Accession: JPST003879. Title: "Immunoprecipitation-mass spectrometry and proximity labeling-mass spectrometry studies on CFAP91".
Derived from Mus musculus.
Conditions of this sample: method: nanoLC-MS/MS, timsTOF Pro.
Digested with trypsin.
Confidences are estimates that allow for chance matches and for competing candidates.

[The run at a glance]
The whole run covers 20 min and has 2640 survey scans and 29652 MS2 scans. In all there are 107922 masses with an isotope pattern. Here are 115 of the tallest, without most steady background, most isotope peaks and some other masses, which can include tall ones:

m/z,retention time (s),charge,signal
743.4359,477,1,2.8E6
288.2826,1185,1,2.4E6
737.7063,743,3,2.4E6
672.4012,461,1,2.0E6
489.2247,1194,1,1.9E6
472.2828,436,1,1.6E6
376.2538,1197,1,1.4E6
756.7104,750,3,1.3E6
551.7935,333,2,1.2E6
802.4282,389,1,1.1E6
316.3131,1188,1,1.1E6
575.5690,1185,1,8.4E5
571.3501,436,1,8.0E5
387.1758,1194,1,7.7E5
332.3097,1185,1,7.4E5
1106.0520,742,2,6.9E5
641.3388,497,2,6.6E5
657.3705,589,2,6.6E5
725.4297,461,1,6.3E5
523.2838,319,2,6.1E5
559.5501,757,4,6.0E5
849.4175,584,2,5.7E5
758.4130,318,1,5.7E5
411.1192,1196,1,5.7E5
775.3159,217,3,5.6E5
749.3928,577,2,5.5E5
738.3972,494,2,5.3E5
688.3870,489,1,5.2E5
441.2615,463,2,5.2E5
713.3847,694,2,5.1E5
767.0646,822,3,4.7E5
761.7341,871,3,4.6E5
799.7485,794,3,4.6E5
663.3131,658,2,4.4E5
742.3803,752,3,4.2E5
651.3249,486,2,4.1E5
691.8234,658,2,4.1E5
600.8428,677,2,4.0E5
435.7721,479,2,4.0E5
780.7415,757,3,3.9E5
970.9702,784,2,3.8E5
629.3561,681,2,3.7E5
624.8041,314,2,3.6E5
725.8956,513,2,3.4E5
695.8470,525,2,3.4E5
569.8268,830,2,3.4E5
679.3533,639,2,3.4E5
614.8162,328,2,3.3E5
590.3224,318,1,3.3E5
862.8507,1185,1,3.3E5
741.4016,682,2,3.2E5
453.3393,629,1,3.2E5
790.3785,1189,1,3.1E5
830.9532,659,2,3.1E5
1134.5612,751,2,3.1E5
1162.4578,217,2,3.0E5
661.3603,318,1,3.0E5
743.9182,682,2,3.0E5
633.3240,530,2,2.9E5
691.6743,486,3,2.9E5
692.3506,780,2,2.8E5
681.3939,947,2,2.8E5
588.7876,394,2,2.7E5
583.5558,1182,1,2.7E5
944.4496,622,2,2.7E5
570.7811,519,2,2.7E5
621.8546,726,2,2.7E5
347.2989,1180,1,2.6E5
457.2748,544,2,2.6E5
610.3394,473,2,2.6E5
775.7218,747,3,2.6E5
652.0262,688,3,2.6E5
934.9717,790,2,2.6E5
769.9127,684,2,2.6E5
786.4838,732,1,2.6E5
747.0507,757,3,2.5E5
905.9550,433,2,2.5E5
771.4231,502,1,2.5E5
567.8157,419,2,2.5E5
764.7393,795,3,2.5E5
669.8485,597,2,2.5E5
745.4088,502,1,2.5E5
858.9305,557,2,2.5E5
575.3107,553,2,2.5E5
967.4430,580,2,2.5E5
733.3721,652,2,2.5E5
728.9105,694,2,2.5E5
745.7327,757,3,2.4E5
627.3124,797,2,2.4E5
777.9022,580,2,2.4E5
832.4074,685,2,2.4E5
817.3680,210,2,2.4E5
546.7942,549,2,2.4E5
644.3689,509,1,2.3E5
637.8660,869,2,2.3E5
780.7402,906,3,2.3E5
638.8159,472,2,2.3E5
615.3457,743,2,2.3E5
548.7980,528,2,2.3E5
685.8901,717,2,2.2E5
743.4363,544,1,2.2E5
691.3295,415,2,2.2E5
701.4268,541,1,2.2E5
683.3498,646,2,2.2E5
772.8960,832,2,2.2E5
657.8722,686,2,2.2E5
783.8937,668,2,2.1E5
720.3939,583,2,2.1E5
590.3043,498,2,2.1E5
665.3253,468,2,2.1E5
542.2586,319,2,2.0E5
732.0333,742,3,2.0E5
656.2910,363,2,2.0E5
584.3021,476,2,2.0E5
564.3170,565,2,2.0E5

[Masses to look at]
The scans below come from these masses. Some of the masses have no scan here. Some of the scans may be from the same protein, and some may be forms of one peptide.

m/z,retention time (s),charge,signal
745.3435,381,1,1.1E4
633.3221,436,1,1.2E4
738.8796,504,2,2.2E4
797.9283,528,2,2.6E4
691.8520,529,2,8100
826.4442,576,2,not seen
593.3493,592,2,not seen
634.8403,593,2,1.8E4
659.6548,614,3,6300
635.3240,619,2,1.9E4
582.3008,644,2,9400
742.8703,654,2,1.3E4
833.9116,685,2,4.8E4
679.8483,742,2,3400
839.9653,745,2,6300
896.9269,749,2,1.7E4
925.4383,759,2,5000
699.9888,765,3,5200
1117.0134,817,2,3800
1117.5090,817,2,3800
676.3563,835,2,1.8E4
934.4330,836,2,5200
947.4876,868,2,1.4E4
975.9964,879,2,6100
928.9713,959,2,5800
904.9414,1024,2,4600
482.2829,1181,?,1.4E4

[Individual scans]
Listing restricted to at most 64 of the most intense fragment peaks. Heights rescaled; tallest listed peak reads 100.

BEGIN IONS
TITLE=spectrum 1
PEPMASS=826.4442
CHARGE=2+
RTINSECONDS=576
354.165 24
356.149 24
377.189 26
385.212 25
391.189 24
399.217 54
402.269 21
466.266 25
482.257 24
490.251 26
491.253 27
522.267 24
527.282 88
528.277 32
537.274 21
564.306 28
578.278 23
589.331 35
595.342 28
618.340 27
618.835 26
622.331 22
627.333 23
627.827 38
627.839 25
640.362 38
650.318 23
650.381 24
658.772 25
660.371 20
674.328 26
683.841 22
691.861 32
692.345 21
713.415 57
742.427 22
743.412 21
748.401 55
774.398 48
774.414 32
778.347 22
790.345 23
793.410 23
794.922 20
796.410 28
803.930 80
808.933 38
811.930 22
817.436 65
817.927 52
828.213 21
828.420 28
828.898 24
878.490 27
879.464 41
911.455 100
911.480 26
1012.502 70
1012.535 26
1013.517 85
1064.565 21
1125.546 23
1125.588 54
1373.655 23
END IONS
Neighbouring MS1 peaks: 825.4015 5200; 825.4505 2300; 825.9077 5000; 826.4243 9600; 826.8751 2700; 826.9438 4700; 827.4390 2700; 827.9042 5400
Peak annotations: 391.189 = y3 +ESR | 589.331 = y5 +VV | 660.371 = y6 +A | 774.414 = y7 +N | 911.480 = y8 +H | 1012.502 = y9 +T | 1125.588 = y10 +L | 627.333 = y11++ +Q | 691.861 = y12++ +E | 748.401 = y13++ +L | 399.217 = b3 +[+57.0215]-VLE | 527.282 = b4 +Q | 640.362 = b5 +L | 878.490 = b7 +TH | 618.340 = y11-H2O++ | 622.331 = b11-H2O++ | 817.436 = p-H2O++ | 817.927 = p-NH3++ | 627.839 = y11++ isotope
Peptide: [+57.0215]-VLEQLTHNAVVESR
Confidence: 0.90
Alternative assignments: n/a

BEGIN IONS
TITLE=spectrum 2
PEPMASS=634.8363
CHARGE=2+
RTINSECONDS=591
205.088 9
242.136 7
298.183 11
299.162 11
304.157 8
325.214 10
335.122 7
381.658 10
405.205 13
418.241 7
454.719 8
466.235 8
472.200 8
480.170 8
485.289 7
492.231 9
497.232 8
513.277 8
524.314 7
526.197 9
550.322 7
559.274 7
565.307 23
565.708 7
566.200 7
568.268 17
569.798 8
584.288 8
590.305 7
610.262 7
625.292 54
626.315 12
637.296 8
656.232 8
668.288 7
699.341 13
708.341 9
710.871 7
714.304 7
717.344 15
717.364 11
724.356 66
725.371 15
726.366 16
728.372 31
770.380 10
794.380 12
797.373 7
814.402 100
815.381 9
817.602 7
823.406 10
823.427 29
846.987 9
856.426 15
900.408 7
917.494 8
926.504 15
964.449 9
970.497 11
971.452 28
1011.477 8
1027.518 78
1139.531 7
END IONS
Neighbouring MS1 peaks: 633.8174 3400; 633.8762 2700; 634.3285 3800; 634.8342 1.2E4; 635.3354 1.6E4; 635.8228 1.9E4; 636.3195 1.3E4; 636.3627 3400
Peak annotations: 405.205 = y4 | 568.268 = y5 +Y | 625.292 = y6 +G | 724.356 = y7 +V | 823.427 = y8 +V | 970.497 = y9 +F | 1027.518 = y10 +G | 626.315 = p-NH3++
Peptide: LQGFVVGYNGSK
Confidence: 0.99
Alternative assignments: n/a

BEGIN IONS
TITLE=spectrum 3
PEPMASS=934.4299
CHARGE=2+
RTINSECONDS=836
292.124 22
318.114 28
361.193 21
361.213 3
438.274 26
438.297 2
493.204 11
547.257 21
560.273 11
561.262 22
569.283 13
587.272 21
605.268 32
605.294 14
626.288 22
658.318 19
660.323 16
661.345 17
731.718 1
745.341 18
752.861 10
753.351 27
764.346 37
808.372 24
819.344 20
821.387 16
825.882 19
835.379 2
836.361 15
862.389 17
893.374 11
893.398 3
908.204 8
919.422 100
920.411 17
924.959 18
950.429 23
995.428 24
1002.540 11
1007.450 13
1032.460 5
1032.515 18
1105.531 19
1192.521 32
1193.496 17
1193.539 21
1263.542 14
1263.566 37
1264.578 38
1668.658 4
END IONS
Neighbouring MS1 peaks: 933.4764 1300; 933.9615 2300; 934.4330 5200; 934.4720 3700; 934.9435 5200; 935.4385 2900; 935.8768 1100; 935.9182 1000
Peak annotations: 361.193 = y2 +WR | 547.257 = y4 +AD | 862.389 = y7 +VTD | 919.422 = y8 +G | 1032.515 = y9 +L | 1192.521 = y10 +C[+57.0215] | 1263.566 = y11 +A | 752.861 = y13++ +QI | 605.294 = b5 | 836.361 = b7 +AC[+57.0215] | 1105.531 = b10 +LGV | 825.882 = y14-NH3++ | 587.272 = b5-H2O | 658.318 = b6-H2O | 819.344 = b7-NH3 | 1264.578 = y11 isotope
Peptide: EAYQIAC[+57.0215]LGVTDADWR
Confidence: 0.99
Alternative assignments: n/a

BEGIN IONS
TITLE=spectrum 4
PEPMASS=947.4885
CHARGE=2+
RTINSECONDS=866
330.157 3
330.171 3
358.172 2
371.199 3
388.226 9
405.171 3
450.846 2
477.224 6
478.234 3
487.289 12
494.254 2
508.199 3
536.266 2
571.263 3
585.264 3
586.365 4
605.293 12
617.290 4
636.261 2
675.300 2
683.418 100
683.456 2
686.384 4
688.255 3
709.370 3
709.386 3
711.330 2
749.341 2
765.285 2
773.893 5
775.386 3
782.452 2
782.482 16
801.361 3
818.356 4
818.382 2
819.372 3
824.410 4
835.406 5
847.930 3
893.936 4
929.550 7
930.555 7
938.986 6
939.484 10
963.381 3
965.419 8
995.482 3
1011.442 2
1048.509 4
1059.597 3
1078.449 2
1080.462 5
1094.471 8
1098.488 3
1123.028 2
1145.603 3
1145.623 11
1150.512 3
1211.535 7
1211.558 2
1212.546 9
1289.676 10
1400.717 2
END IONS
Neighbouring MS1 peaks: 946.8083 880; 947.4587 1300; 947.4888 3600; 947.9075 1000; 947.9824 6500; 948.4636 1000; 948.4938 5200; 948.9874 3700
Peak annotations: 388.226 = y3 +VNR | 487.289 = y4 +V | 586.365 = y5 +V | 683.418 = y6 +P | 782.482 = y7 +V | 929.550 = y8 +F | 1145.623 = y10 +SE | 1289.676 = y12 +GS | 709.370 = y13++ +Q | 773.893 = y14++ +E | 477.224 = b4 | 605.293 = b5 +Q | 749.341 = b7 +GS | 965.419 = b9 +SE | 1211.558 = b11 +FV | 371.199 = y3-NH3 | 1400.717 = y13-NH3 | 818.356 = b8-H2O | 1094.471 = b10-H2O | 930.555 = y8 isotope
Peptide: LSFEQGSSEFVPVVVNR
Confidence: 0.99
Alternative assignments: n/a

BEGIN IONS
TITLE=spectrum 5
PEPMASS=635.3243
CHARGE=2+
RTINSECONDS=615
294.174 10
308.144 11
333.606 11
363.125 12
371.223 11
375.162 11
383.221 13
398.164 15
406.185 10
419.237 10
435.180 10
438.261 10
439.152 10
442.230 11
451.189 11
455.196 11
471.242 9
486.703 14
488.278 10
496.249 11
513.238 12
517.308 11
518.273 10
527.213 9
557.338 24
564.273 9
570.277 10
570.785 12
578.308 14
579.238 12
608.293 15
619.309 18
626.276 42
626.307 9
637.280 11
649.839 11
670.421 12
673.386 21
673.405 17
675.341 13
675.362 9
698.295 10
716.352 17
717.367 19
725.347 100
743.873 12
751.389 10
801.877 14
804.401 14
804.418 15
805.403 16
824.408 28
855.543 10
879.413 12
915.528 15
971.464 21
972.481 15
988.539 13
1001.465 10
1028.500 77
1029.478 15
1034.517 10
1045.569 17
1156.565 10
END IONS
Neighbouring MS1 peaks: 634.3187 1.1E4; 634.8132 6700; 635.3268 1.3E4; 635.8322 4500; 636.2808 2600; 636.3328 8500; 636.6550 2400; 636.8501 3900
Relative to scan 2, the neutral mass is about 0.98 Da heavier. Moved by the same mass: scan 2's y4 to 406.185, y6 to 626.276, y7 to 725.347, y8 to 824.408, y9 to 971.464.
Peak annotations: 406.185 = y4 | 626.276 = y6 +GY | 725.347 = y7 +V | 824.408 = y8 +V | 971.464 = y9 +F | 1028.500 = y10 +G | 1156.565 = y11 +Q | 570.277 = y11-NH3++
Peptide: LQGFVVGYN[+0.9840]GSK
Confidence: 0.90
Alternative assignments: n/a

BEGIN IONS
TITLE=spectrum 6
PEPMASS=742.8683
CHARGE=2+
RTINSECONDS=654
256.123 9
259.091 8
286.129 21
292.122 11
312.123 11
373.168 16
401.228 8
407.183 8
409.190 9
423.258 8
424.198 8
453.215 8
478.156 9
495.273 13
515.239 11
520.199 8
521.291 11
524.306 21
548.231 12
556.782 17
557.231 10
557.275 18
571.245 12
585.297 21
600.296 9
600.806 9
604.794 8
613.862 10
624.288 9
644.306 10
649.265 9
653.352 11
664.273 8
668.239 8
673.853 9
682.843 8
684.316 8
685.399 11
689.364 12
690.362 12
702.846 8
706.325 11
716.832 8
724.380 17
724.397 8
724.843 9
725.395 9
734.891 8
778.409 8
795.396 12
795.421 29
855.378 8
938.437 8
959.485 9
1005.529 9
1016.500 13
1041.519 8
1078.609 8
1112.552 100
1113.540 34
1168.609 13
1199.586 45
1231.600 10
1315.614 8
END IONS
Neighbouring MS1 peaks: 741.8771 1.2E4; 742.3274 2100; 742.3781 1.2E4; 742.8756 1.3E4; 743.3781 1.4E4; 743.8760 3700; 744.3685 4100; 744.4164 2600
Peak annotations: 423.258 = y3 +YLK | 524.306 = y4 +T | 653.352 = y5 +E | 724.380 = y6 +A | 795.421 = y7 +A | 1112.552 = y10 +PGY | 556.782 = y10++ | 1199.586 = y11 +S | 600.296 = y11++ | 373.168 = b3 +[+57.0215]-LDS
Peptide: [+57.0215]-LDSPGYAAETYLK
Confidence: 0.70
Alternative assignments: n/a

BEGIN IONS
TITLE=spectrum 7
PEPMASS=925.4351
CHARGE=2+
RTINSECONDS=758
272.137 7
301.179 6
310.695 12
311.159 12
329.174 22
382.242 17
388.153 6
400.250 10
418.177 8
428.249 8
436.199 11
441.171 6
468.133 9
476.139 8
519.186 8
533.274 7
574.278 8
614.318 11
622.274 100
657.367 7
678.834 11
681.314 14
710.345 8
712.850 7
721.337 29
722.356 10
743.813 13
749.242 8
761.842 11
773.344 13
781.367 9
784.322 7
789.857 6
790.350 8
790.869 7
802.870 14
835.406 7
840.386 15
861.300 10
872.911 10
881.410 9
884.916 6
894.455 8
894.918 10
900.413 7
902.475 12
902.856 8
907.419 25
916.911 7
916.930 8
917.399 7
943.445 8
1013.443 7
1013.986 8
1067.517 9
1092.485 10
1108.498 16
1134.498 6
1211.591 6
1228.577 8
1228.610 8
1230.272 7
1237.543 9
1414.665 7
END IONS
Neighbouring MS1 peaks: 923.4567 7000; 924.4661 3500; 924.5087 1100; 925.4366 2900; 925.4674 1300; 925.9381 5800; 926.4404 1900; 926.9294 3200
Peak annotations: 436.199 = y3 +TC[+57.0215]R | 622.274 = y4 +W | 721.337 = y5 +V | 907.419 = y6 +W | 1108.498 = y8 +NS | 840.386 = y14++ | 428.249 = b4 | 614.318 = b6 +GE | 943.445 = b9 +QNS | 1228.610 = b11 +WV | 1414.665 = b12 +W | 802.870 = y13-H2O++ | 1211.591 = b11-NH3 | 916.930 = p-NH3++
Peptide: [+57.0215]-LGTVGEQNSWVWTC[+57.0215]R
Confidence: 0.70
Alternative assignments: n/a

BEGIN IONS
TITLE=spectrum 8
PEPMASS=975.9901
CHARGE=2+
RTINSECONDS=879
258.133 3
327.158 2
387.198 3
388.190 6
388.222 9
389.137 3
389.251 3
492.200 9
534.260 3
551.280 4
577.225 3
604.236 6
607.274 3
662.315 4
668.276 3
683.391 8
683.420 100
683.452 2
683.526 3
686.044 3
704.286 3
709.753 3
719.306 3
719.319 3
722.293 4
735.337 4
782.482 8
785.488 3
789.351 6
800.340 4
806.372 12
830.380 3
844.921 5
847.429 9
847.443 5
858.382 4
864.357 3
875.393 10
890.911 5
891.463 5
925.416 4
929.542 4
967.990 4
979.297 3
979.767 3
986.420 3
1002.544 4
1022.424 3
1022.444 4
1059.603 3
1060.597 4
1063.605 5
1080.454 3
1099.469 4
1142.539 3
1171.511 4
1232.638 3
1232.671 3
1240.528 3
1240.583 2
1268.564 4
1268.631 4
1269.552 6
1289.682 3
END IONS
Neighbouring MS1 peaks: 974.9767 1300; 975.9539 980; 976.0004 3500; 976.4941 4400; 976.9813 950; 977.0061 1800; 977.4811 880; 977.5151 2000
Relative to scan 4, the neutral mass is about 57.00 Da heavier. Shared peaks include that scan's y6, y7, y8 and y12. Moved by the same mass: that scan's b9 to 1022.444, b11 to 1268.564.
Peak annotations: 683.420 = y6 | 782.482 = y7 +V | 929.542 = y8 +F | 1232.671 = y11 +SSE | 1289.682 = y12 +G | 847.429 = y15++ +FEQ | 534.260 = b4 | 662.315 = b5 +Q | 806.372 = b7 +GS | 1022.444 = b9 +SE | 1268.564 = b11 +FV | 387.198 = b3-H2O | 789.351 = b7-NH3 | 875.393 = b8-H2O | 1240.583 = a11
Peptide: [+57.0215]-LSFEQGSSEFVPVVVNR
Confidence: 0.75
Alternative assignments: n/a

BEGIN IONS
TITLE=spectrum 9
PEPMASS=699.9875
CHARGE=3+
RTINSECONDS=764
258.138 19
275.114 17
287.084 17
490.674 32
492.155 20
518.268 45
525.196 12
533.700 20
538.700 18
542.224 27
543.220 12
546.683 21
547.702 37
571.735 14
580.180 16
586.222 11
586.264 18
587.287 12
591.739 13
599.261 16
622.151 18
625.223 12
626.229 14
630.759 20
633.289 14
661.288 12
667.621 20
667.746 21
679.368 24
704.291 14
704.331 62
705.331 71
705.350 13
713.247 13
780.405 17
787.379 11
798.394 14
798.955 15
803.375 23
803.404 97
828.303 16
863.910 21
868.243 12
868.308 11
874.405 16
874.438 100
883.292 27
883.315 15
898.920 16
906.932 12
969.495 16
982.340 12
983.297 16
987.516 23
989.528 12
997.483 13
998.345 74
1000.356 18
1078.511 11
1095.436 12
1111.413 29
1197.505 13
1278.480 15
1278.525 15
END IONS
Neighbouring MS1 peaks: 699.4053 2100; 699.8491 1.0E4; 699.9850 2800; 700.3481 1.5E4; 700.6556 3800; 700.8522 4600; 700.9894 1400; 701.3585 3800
Peak annotations: 518.268 = y4 | 633.289 = y5 +D | 704.331 = y6 +A | 803.404 = y7 +V | 874.438 = y8 +A | 987.516 = y9 +L | 798.394 = y14++ | 883.315 = b8 | 998.345 = b9 +D | 1111.413 = b10 +I | 969.495 = y9-H2O | 490.674 = b9-H2O++ | 547.702 = b10-NH3++ | 1278.525 = b12-NH3
Peptide: DGNSEEHNDILAVADWGQK
Confidence: 0.99
Alternative assignments: n/a

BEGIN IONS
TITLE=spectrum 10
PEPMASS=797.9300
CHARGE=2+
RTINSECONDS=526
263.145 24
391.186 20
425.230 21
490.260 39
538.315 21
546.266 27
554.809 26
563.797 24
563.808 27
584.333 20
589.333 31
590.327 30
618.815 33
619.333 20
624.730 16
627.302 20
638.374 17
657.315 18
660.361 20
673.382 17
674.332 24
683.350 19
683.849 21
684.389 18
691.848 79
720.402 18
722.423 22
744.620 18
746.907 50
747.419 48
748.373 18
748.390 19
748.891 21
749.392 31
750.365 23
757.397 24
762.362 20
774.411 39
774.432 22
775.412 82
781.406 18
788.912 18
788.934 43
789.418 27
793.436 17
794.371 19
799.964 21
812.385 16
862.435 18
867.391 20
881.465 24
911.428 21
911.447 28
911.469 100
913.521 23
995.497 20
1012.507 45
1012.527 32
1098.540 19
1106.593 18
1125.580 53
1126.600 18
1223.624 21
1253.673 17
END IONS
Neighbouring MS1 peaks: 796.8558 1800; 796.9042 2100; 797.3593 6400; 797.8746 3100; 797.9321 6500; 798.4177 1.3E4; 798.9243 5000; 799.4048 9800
Against scan 1, the neutral mass is about 57.03 Da lighter. Recurring here: that scan's y5, y6, y7, y8, y9, y10, y12++ and y13++.
Peak annotations: 391.186 = y3 +ESR | 490.260 = y4 +V | 589.333 = y5 +V | 660.361 = y6 +A | 774.411 = y7 +N | 911.469 = y8 +H | 1012.507 = y9 +T | 1125.580 = y10 +L | 1253.673 = y11 +Q | 691.848 = y12++ +E | 748.390 = y13++ +L | 684.389 = b6 | 757.397 = y7-NH3 | 995.497 = y9-NH3 | 618.815 = y11-NH3++ | 683.350 = y12-NH3++ | 788.934 = p-H2O++ | 789.418 = p-NH3++ | 683.849 = y12-NH3++ isotope | 748.891 = y13++ isotope | 749.392 = y13++ 2nd isotope
Peptide: VLEQLTHNAVVESR
Confidence: 0.99
Alternative assignments: n/a

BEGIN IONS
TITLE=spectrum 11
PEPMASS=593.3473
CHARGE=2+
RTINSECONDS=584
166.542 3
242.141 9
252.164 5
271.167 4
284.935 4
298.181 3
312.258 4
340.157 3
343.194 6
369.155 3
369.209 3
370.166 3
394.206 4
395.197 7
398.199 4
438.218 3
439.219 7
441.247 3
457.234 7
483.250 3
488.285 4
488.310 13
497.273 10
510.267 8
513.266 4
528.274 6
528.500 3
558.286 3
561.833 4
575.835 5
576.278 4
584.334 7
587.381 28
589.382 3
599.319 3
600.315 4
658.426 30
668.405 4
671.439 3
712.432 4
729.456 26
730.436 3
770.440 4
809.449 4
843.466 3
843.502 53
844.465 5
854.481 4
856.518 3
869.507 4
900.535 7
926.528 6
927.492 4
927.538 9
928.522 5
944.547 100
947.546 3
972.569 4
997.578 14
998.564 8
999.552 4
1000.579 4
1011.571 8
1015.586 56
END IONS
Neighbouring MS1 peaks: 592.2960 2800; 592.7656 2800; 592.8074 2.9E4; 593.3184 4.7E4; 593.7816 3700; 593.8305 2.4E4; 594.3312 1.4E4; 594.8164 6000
Peak annotations: 488.310 = y4 | 587.381 = y5 +V | 658.426 = y6 +A | 729.456 = y7 +A | 843.502 = y8 +N | 944.547 = y9 +T | 1015.586 = y10 +A | 343.194 = b3 +[+57.0215]-LAT | 457.234 = b4 +N | 528.274 = b5 +A | 599.319 = b6 +A | 1011.571 = b10 | 712.432 = y7-NH3 | 926.528 = y9-H2O | 927.538 = y9-NH3 | 997.578 = y10-H2O | 998.564 = y10-NH3 | 439.219 = b4-H2O | 510.267 = b5-H2O | 584.334 = p-H2O++
Peptide: [+57.0215]-LATNAAVTVLR
Confidence: 0.85
Alternative assignments: n/a

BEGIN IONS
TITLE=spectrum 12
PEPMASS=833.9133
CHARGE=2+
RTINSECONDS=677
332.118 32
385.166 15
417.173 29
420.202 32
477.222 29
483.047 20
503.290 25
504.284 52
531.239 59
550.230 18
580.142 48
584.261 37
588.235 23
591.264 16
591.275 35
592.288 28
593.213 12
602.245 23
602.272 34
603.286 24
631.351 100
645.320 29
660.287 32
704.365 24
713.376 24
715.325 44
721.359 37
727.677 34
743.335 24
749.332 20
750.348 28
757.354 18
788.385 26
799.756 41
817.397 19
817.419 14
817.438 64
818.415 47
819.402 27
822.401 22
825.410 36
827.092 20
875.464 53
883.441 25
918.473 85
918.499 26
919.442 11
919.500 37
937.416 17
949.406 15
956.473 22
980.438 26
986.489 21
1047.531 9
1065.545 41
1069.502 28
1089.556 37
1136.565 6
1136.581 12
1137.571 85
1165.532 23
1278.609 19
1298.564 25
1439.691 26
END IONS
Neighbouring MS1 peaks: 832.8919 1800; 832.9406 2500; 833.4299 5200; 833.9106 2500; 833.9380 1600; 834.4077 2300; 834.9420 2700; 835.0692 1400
Peak annotations: 503.290 = y4 | 631.351 = y5 +Q | 817.438 = y6 +W | 918.473 = y7 +T | 1065.545 = y8 +F | 1136.581 = y9 +A | 531.239 = b5 | 602.272 = b6 +A | 749.332 = b7 +F | 1047.531 = y8-H2O | 385.166 = b4-H2O | 584.261 = b6-H2O | 825.410 = p-NH3++
Peptide: VESSQAFTWQSQLR
Confidence: 0.90
Alternative assignments: n/a

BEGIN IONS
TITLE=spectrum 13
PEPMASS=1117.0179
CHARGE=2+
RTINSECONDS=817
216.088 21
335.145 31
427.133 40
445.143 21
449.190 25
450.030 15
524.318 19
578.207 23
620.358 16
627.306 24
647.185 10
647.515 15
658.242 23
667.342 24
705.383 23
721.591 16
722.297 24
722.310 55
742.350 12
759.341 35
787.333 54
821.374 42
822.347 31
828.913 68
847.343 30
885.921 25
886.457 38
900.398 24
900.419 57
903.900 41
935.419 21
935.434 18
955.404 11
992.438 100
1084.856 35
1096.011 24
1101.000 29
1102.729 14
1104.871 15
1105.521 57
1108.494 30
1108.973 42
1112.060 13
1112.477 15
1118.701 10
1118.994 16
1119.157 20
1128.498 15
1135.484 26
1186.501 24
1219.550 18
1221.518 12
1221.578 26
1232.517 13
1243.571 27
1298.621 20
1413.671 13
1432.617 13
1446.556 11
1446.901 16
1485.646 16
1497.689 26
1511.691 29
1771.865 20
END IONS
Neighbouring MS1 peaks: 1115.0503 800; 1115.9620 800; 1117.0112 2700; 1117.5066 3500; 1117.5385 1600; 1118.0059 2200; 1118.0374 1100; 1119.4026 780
Peak annotations: 335.145 = y2 +C[+57.0215]R | 449.190 = y3 +N | 722.310 = y5 +C[+57.0215]I | 821.374 = y6 +V | 935.419 = y7 +N | 992.438 = y8 +G | 1105.521 = y9 +L | 1219.550 = y10 +N | 828.913 = y14++ | 885.921 = y15++ +N | 787.333 = b7 | 900.419 = b8 +L | 1128.498 = b10 +NN | 1298.621 = b12 +LG | 1511.691 = b14 +NV | 445.143 = b4-H2O | 759.341 = a7 | 1108.494 = p-NH3++
Peptide: C[+57.0215]STNNPLLNNLGNVC[+57.0215]INC[+57.0215]R
Confidence: 0.99
Alternative assignments: n/a

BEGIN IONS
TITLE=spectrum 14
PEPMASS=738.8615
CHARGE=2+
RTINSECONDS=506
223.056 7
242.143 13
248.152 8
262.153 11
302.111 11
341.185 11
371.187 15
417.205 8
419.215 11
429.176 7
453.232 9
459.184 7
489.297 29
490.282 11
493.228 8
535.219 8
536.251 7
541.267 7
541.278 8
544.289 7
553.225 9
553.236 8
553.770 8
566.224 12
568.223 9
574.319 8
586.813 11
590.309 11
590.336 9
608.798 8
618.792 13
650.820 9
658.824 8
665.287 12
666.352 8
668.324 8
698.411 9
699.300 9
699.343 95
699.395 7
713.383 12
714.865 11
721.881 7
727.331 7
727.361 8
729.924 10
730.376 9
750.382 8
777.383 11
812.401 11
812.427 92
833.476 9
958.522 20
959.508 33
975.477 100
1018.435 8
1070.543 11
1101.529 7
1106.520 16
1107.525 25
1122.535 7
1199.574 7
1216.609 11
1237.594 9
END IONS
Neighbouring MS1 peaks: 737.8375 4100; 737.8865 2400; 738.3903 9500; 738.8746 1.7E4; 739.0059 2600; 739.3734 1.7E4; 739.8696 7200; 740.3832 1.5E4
Peak annotations: 541.278 = y5 | 699.343 = y7 +SA | 812.427 = y8 +I | 975.477 = y9 +Y | 1106.520 = y10 +M | 553.770 = y10++ | 371.187 = b4 | 665.287 = b6 +MY | 1122.535 = b11 | 658.824 = y12-H2O++
Peptide: AAVEMYISAGEHAK
Confidence: 0.90
Alternative assignments: n/a

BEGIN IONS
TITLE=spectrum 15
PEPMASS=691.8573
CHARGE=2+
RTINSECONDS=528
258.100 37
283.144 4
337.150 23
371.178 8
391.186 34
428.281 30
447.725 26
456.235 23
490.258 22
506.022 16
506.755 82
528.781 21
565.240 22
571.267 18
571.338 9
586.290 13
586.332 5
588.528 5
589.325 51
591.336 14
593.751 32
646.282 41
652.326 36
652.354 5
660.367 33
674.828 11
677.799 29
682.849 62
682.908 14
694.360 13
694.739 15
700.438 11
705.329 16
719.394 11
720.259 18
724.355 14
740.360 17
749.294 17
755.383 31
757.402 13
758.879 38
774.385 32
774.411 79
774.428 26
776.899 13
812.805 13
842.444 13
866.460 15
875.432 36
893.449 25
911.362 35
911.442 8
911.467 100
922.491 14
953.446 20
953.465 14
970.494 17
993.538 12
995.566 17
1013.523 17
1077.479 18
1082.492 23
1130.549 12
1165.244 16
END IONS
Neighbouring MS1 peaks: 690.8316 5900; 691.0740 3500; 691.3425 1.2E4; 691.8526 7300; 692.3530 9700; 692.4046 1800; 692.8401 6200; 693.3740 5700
Relative to scan 10, this peptide measures about 212.15 Da lighter. Shared peaks include that scan's y3, y4, y5, y6, y7 and y8.
Peak annotations: 391.186 = y3 +ESR | 490.258 = y4 +V | 589.325 = y5 +V | 660.367 = y6 +A | 774.411 = y7 +N | 911.467 = y8 +H | 456.235 = y8++ | 506.755 = y9++ +T | 893.449 = b8 | 447.725 = y8-NH3++ | 705.329 = b6-H2O | 875.432 = b8-H2O | 682.849 = p-H2O++
Peptide: EQLTHNAVVESR
Confidence: 0.99
Alternative assignments: n/a

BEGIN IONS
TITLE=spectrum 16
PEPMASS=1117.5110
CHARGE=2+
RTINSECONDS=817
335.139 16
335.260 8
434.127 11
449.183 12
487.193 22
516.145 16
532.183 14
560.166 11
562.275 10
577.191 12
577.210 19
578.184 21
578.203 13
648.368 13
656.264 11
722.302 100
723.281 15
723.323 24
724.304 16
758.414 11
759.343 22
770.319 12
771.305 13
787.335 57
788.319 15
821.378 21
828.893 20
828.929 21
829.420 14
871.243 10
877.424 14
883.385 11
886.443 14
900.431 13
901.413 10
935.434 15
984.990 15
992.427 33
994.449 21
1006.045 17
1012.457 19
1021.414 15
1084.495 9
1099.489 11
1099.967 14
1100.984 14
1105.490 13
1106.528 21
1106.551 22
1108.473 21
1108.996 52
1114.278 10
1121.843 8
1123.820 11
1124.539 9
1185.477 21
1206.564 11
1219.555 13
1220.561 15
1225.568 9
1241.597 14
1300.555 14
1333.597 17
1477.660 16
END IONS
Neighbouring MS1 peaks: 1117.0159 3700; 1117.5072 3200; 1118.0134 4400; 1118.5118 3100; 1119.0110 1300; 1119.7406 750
Peak annotations: 562.275 = y4 | 722.302 = y5 +C[+57.0215] | 821.378 = y6 +V | 935.434 = y7 +N | 992.427 = y8 +G | 1219.555 = y10 +NL | 1333.597 = y11 +N | 828.929 = y14++ +PLL | 886.443 = y15++ +N[+0.9840] | 578.184 = b5 | 788.319 = b7 +PL | 901.413 = b8 +L | 984.990 = y17-H2O++ | 770.319 = b7-H2O | 771.305 = b7-NH3 | 883.385 = b8-H2O | 1225.568 = b11-NH3 | 1108.996 = p-NH3++ | 1220.561 = y10 isotope
Peptide: C[+57.0215]STNN[+0.9840]PLLNNLGNVC[+57.0215]INC[+57.0215]R
Confidence: 0.45
Alternative assignments: C[+57.0215]STN[+0.9840]NPLLNNLGNVC[+57.0215]INC[+57.0215]R (0.40); C[+57.0215]STNNPLLNNLGNVC[+57.0215]INC[+57.0215]R isolated at M+1 (0.05)

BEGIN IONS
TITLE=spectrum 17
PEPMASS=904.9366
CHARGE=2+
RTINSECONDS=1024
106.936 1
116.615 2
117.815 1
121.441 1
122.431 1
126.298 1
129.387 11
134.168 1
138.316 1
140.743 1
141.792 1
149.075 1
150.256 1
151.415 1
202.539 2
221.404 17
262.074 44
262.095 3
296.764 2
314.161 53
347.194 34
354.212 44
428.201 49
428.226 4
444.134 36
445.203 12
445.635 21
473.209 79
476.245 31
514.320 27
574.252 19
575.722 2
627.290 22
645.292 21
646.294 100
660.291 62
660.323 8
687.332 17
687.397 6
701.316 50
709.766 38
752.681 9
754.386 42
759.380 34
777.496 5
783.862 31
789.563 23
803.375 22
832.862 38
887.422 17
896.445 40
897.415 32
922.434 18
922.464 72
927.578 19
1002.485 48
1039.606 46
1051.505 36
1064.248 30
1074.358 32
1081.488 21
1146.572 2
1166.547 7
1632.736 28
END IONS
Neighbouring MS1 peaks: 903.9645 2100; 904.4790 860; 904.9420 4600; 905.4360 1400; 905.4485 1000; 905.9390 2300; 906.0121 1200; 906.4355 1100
Peak annotations: 476.245 = y4 | 922.464 = y8 | 1051.505 = y9 +E | 783.862 = y14++ | 445.203 = b4 | 574.252 = b5 +E | 645.292 = b6 +A | 887.422 = b8 +LE | 1146.572 = y10-H2O | 627.290 = b6-H2O
Peptide: ELAMEALEGLEFETAR
Confidence: 0.90
Alternative assignments: n/a

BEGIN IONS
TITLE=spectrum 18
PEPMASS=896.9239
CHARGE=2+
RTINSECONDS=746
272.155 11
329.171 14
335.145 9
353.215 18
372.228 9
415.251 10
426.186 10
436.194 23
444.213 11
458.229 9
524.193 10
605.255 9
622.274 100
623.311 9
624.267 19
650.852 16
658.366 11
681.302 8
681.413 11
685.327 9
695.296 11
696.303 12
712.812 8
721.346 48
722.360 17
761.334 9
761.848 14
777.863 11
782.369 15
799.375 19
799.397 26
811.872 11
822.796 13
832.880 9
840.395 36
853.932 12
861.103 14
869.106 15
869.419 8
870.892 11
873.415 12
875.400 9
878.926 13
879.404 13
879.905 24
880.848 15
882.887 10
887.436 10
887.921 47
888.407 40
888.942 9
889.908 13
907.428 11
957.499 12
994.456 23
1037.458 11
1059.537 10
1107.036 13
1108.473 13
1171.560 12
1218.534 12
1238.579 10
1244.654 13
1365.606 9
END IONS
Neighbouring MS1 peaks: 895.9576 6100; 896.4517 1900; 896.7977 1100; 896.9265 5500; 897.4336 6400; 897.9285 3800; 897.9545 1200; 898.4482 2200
Peak annotations: 335.145 = y2 +C[+57.0215]R | 436.194 = y3 +T | 622.274 = y4 +W | 721.346 = y5 +V | 907.428 = y6 +W | 994.456 = y7 +S | 1365.606 = y10 +EQN | 761.334 = y12++ +VG | 811.872 = y13++ +T | 840.395 = y14++ +G | 272.155 = b3 +LGT | 799.397 = b8 | 1171.560 = b11 +SWV | 605.255 = y4-NH3 | 1218.534 = y9-H2O | 353.215 = b4-H2O | 782.369 = b8-NH3 | 887.921 = p-H2O++ | 888.407 = p-NH3++
Peptide: LGTVGEQNSWVWTC[+57.0215]R
Confidence: 0.99
Alternative assignments: n/a

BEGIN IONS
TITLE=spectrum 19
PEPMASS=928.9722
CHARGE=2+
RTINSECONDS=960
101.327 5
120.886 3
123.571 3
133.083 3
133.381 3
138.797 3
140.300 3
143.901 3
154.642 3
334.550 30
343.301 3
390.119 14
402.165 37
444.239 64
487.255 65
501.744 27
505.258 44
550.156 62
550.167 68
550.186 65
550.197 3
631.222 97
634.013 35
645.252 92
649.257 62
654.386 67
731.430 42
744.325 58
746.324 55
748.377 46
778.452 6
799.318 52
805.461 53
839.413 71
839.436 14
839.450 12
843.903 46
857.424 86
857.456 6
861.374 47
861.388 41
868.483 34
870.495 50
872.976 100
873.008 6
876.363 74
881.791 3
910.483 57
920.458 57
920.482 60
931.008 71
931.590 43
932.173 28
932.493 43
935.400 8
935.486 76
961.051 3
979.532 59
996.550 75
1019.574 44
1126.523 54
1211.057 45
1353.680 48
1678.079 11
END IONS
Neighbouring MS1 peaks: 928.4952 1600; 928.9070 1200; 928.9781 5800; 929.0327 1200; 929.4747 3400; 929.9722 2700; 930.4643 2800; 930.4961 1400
Peak annotations: 505.258 = y4 | 731.430 = y6 +LI | 868.483 = y7 +H | 996.550 = y8 +Q | 654.386 = y11++ +VIV | 550.186 = b5 | 649.257 = b6 +V | 861.388 = b8 +IV | 1126.523 = b10 +QH | 487.255 = y4-H2O | 979.532 = y8-NH3 | 744.325 = b7-H2O | 920.458 = p-NH3++
Peptide: DSMTDVIVQHLITEQK
Confidence: 0.90
Alternative assignments: n/a

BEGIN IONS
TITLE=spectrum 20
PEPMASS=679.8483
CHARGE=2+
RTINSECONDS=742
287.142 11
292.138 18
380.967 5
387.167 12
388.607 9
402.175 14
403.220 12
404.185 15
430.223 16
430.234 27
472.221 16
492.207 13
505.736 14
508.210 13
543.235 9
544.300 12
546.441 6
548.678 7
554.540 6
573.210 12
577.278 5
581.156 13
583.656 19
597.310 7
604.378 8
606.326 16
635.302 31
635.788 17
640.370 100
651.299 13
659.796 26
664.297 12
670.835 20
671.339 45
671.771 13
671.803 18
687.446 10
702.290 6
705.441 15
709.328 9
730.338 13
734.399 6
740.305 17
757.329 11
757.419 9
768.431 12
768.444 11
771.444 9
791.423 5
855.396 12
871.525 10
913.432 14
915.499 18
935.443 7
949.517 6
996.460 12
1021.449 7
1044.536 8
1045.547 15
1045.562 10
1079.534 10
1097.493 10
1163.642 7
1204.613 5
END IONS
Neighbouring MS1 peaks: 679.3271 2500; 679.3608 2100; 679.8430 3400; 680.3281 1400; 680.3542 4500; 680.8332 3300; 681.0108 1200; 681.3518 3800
Peak annotations: 430.234 = y4 | 640.370 = y6 +PL | 768.431 = y7 +Q | 915.499 = y8 +F | 1044.536 = y9 +E | 702.290 = b5-NH3 | 1079.534 = b9-H2O | 287.142 = a2 | 670.835 = p-H2O++ | 671.339 = p-NH3++
Peptide: QWEFQPLPASR
Confidence: 0.99
Alternative assignments: n/a

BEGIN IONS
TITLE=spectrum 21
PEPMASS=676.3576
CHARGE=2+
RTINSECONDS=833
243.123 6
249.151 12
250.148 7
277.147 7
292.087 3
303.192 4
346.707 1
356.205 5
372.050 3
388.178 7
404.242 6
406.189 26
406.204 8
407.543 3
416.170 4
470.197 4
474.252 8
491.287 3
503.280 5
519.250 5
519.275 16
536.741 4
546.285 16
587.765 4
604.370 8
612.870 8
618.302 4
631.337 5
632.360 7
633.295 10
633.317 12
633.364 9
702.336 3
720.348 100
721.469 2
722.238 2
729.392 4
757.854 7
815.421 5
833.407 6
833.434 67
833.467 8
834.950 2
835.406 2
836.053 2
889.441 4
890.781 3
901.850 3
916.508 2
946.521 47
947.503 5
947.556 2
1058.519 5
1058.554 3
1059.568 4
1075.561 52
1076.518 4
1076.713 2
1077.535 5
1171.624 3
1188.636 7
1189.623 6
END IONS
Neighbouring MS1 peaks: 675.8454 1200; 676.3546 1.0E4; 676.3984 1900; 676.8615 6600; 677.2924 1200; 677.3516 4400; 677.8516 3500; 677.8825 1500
Peak annotations: 546.285 = y4 | 633.317 = y5 +S | 720.348 = y6 +S | 833.434 = y7 +I | 946.521 = y8 +L | 1075.561 = y9 +E | 1188.636 = y10 +L | 406.204 = b3 +YLE | 519.275 = b4 +L | 632.360 = b5 +I | 416.170 = y3-NH3 | 702.336 = y6-H2O | 815.421 = y7-H2O | 1058.554 = y9-NH3 | 1171.624 = y10-NH3 | 388.178 = b3-H2O | 491.287 = a4 | 604.370 = a5
Peptide: YLELISSIEER
Confidence: 0.99
Alternative assignments: n/a

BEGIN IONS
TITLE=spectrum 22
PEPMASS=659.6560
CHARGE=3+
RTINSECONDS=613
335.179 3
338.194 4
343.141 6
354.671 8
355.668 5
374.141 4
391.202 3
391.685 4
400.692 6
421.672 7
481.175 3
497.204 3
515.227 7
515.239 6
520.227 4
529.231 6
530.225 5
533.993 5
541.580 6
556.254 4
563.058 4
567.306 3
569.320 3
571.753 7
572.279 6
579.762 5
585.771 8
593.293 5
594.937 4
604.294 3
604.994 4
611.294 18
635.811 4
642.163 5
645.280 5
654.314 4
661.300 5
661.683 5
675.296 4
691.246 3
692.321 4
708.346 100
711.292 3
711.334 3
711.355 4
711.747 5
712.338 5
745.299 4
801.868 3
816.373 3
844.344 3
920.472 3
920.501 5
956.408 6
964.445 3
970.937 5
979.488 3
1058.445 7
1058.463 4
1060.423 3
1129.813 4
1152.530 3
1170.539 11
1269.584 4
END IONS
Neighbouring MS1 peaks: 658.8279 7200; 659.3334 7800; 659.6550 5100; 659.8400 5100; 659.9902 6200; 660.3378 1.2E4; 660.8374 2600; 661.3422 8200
Peak annotations: 611.294 = y4 | 708.346 = y5 +P | 920.501 = y7 +LV | 712.338 = b6 | 529.231 = b9++ +SEE | 1170.539 = b10 +L | 585.771 = b10++ | 520.227 = b9-H2O++ | 1152.530 = b10-H2O
Peptide: SKPFHDSEELVPLC[+57.0215]YR
Confidence: 0.90
Alternative assignments: n/a

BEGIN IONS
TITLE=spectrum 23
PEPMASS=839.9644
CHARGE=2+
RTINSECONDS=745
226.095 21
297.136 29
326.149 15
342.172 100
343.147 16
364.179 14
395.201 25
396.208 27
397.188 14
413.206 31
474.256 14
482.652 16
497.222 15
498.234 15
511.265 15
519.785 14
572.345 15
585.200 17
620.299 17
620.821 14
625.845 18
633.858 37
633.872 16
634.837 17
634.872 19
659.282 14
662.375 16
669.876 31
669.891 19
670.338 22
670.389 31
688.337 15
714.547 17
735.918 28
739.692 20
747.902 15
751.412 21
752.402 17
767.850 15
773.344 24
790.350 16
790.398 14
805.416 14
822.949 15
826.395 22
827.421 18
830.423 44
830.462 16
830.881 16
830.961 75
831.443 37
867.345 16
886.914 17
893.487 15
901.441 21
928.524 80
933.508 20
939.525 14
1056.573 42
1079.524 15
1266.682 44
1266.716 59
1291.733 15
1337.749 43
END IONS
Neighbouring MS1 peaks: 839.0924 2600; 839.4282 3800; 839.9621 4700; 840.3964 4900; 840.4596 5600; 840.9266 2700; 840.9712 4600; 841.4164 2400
Peak annotations: 928.524 = y8 | 1056.573 = y9 +Q | 1266.716 = y11 +PL | 633.858 = y11++ | 1337.749 = y12 +A | 342.172 = b3 +QNV | 751.412 = b7 | 519.785 = y9-H2O++ | 395.201 = b4-H2O | 805.416 = b8-NH3 | 830.961 = p-H2O++ | 831.443 = p-NH3++
Peptide: QNVAPLQANEVNILR
Confidence: 0.90
Alternative assignments: n/a

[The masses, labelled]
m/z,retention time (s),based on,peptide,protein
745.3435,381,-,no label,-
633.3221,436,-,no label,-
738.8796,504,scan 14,AAVEMYISAGEHAK,Ift122
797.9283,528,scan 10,VLEQLTHNAVVESR,Ift122
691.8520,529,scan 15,EQLTHNAVVESR,Ift122
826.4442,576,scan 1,[+57.0215]-VLEQLTHNAVVESR,Ift122
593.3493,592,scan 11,[+57.0215]-LATNAAVTVLR,Cct8
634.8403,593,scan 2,LQGFVVGYNGSK,Ift122
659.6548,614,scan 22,SKPFHDSEELVPLC[+57.0215]YR,Ift122
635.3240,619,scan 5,LQGFVVGYN[+0.9840]GSK,Ift122
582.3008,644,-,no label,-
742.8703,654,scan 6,[+57.0215]-LDSPGYAAETYLK (uncertain),"Ift122, if the peptide is right"
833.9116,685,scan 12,VESSQAFTWQSQLR,Dnah17
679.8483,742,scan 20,QWEFQPLPASR,Kctd19
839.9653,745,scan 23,QNVAPLQANEVNILR,Dnah17
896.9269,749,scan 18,LGTVGEQNSWVWTC[+57.0215]R,Ift122
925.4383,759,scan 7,[+57.0215]-LGTVGEQNSWVWTC[+57.0215]R (uncertain),"Ift122, if the peptide is right"
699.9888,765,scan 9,DGNSEEHNDILAVADWGQK,a variant or close relative of Ift122
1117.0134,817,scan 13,C[+57.0215]STNNPLLNNLGNVC[+57.0215]INC[+57.0215]R,Ift122
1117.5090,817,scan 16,C[+57.0215]STNN[+0.9840]PLLNNLGNVC[+57.0215]INC[+57.0215]R (modification uncertain),Ift122
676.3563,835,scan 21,YLELISSIEER,Ift122
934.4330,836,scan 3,EAYQIAC[+57.0215]LGVTDADWR,Ift122
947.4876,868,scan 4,LSFEQGSSEFVPVVVNR,Ift122
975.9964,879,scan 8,[+57.0215]-LSFEQGSSEFVPVVVNR (uncertain),"Ift122, if the peptide is right"
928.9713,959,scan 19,DSMTDVIVQHLITEQK,Ift122
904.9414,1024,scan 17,ELAMEALEGLEFETAR,Ift122
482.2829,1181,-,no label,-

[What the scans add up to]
- Scans 1, 2, 3, 4, 5, 9, 10, 13, 14, 15, 16, 17, 18, 19, 21 and 22: 13 peptides of Intraflagellar transport protein 122 homolog (Ift122, Q6NWV3) or of its close relatives. Scans 6, 7 and 8 may belong here too.
- Scans 12 and 23: 2 peptides of Dynein axonemal heavy chain 17 (Dnah17, Q69Z23). These scans cover residues 1184-1198 and 1759-1772 of its 4481 residues.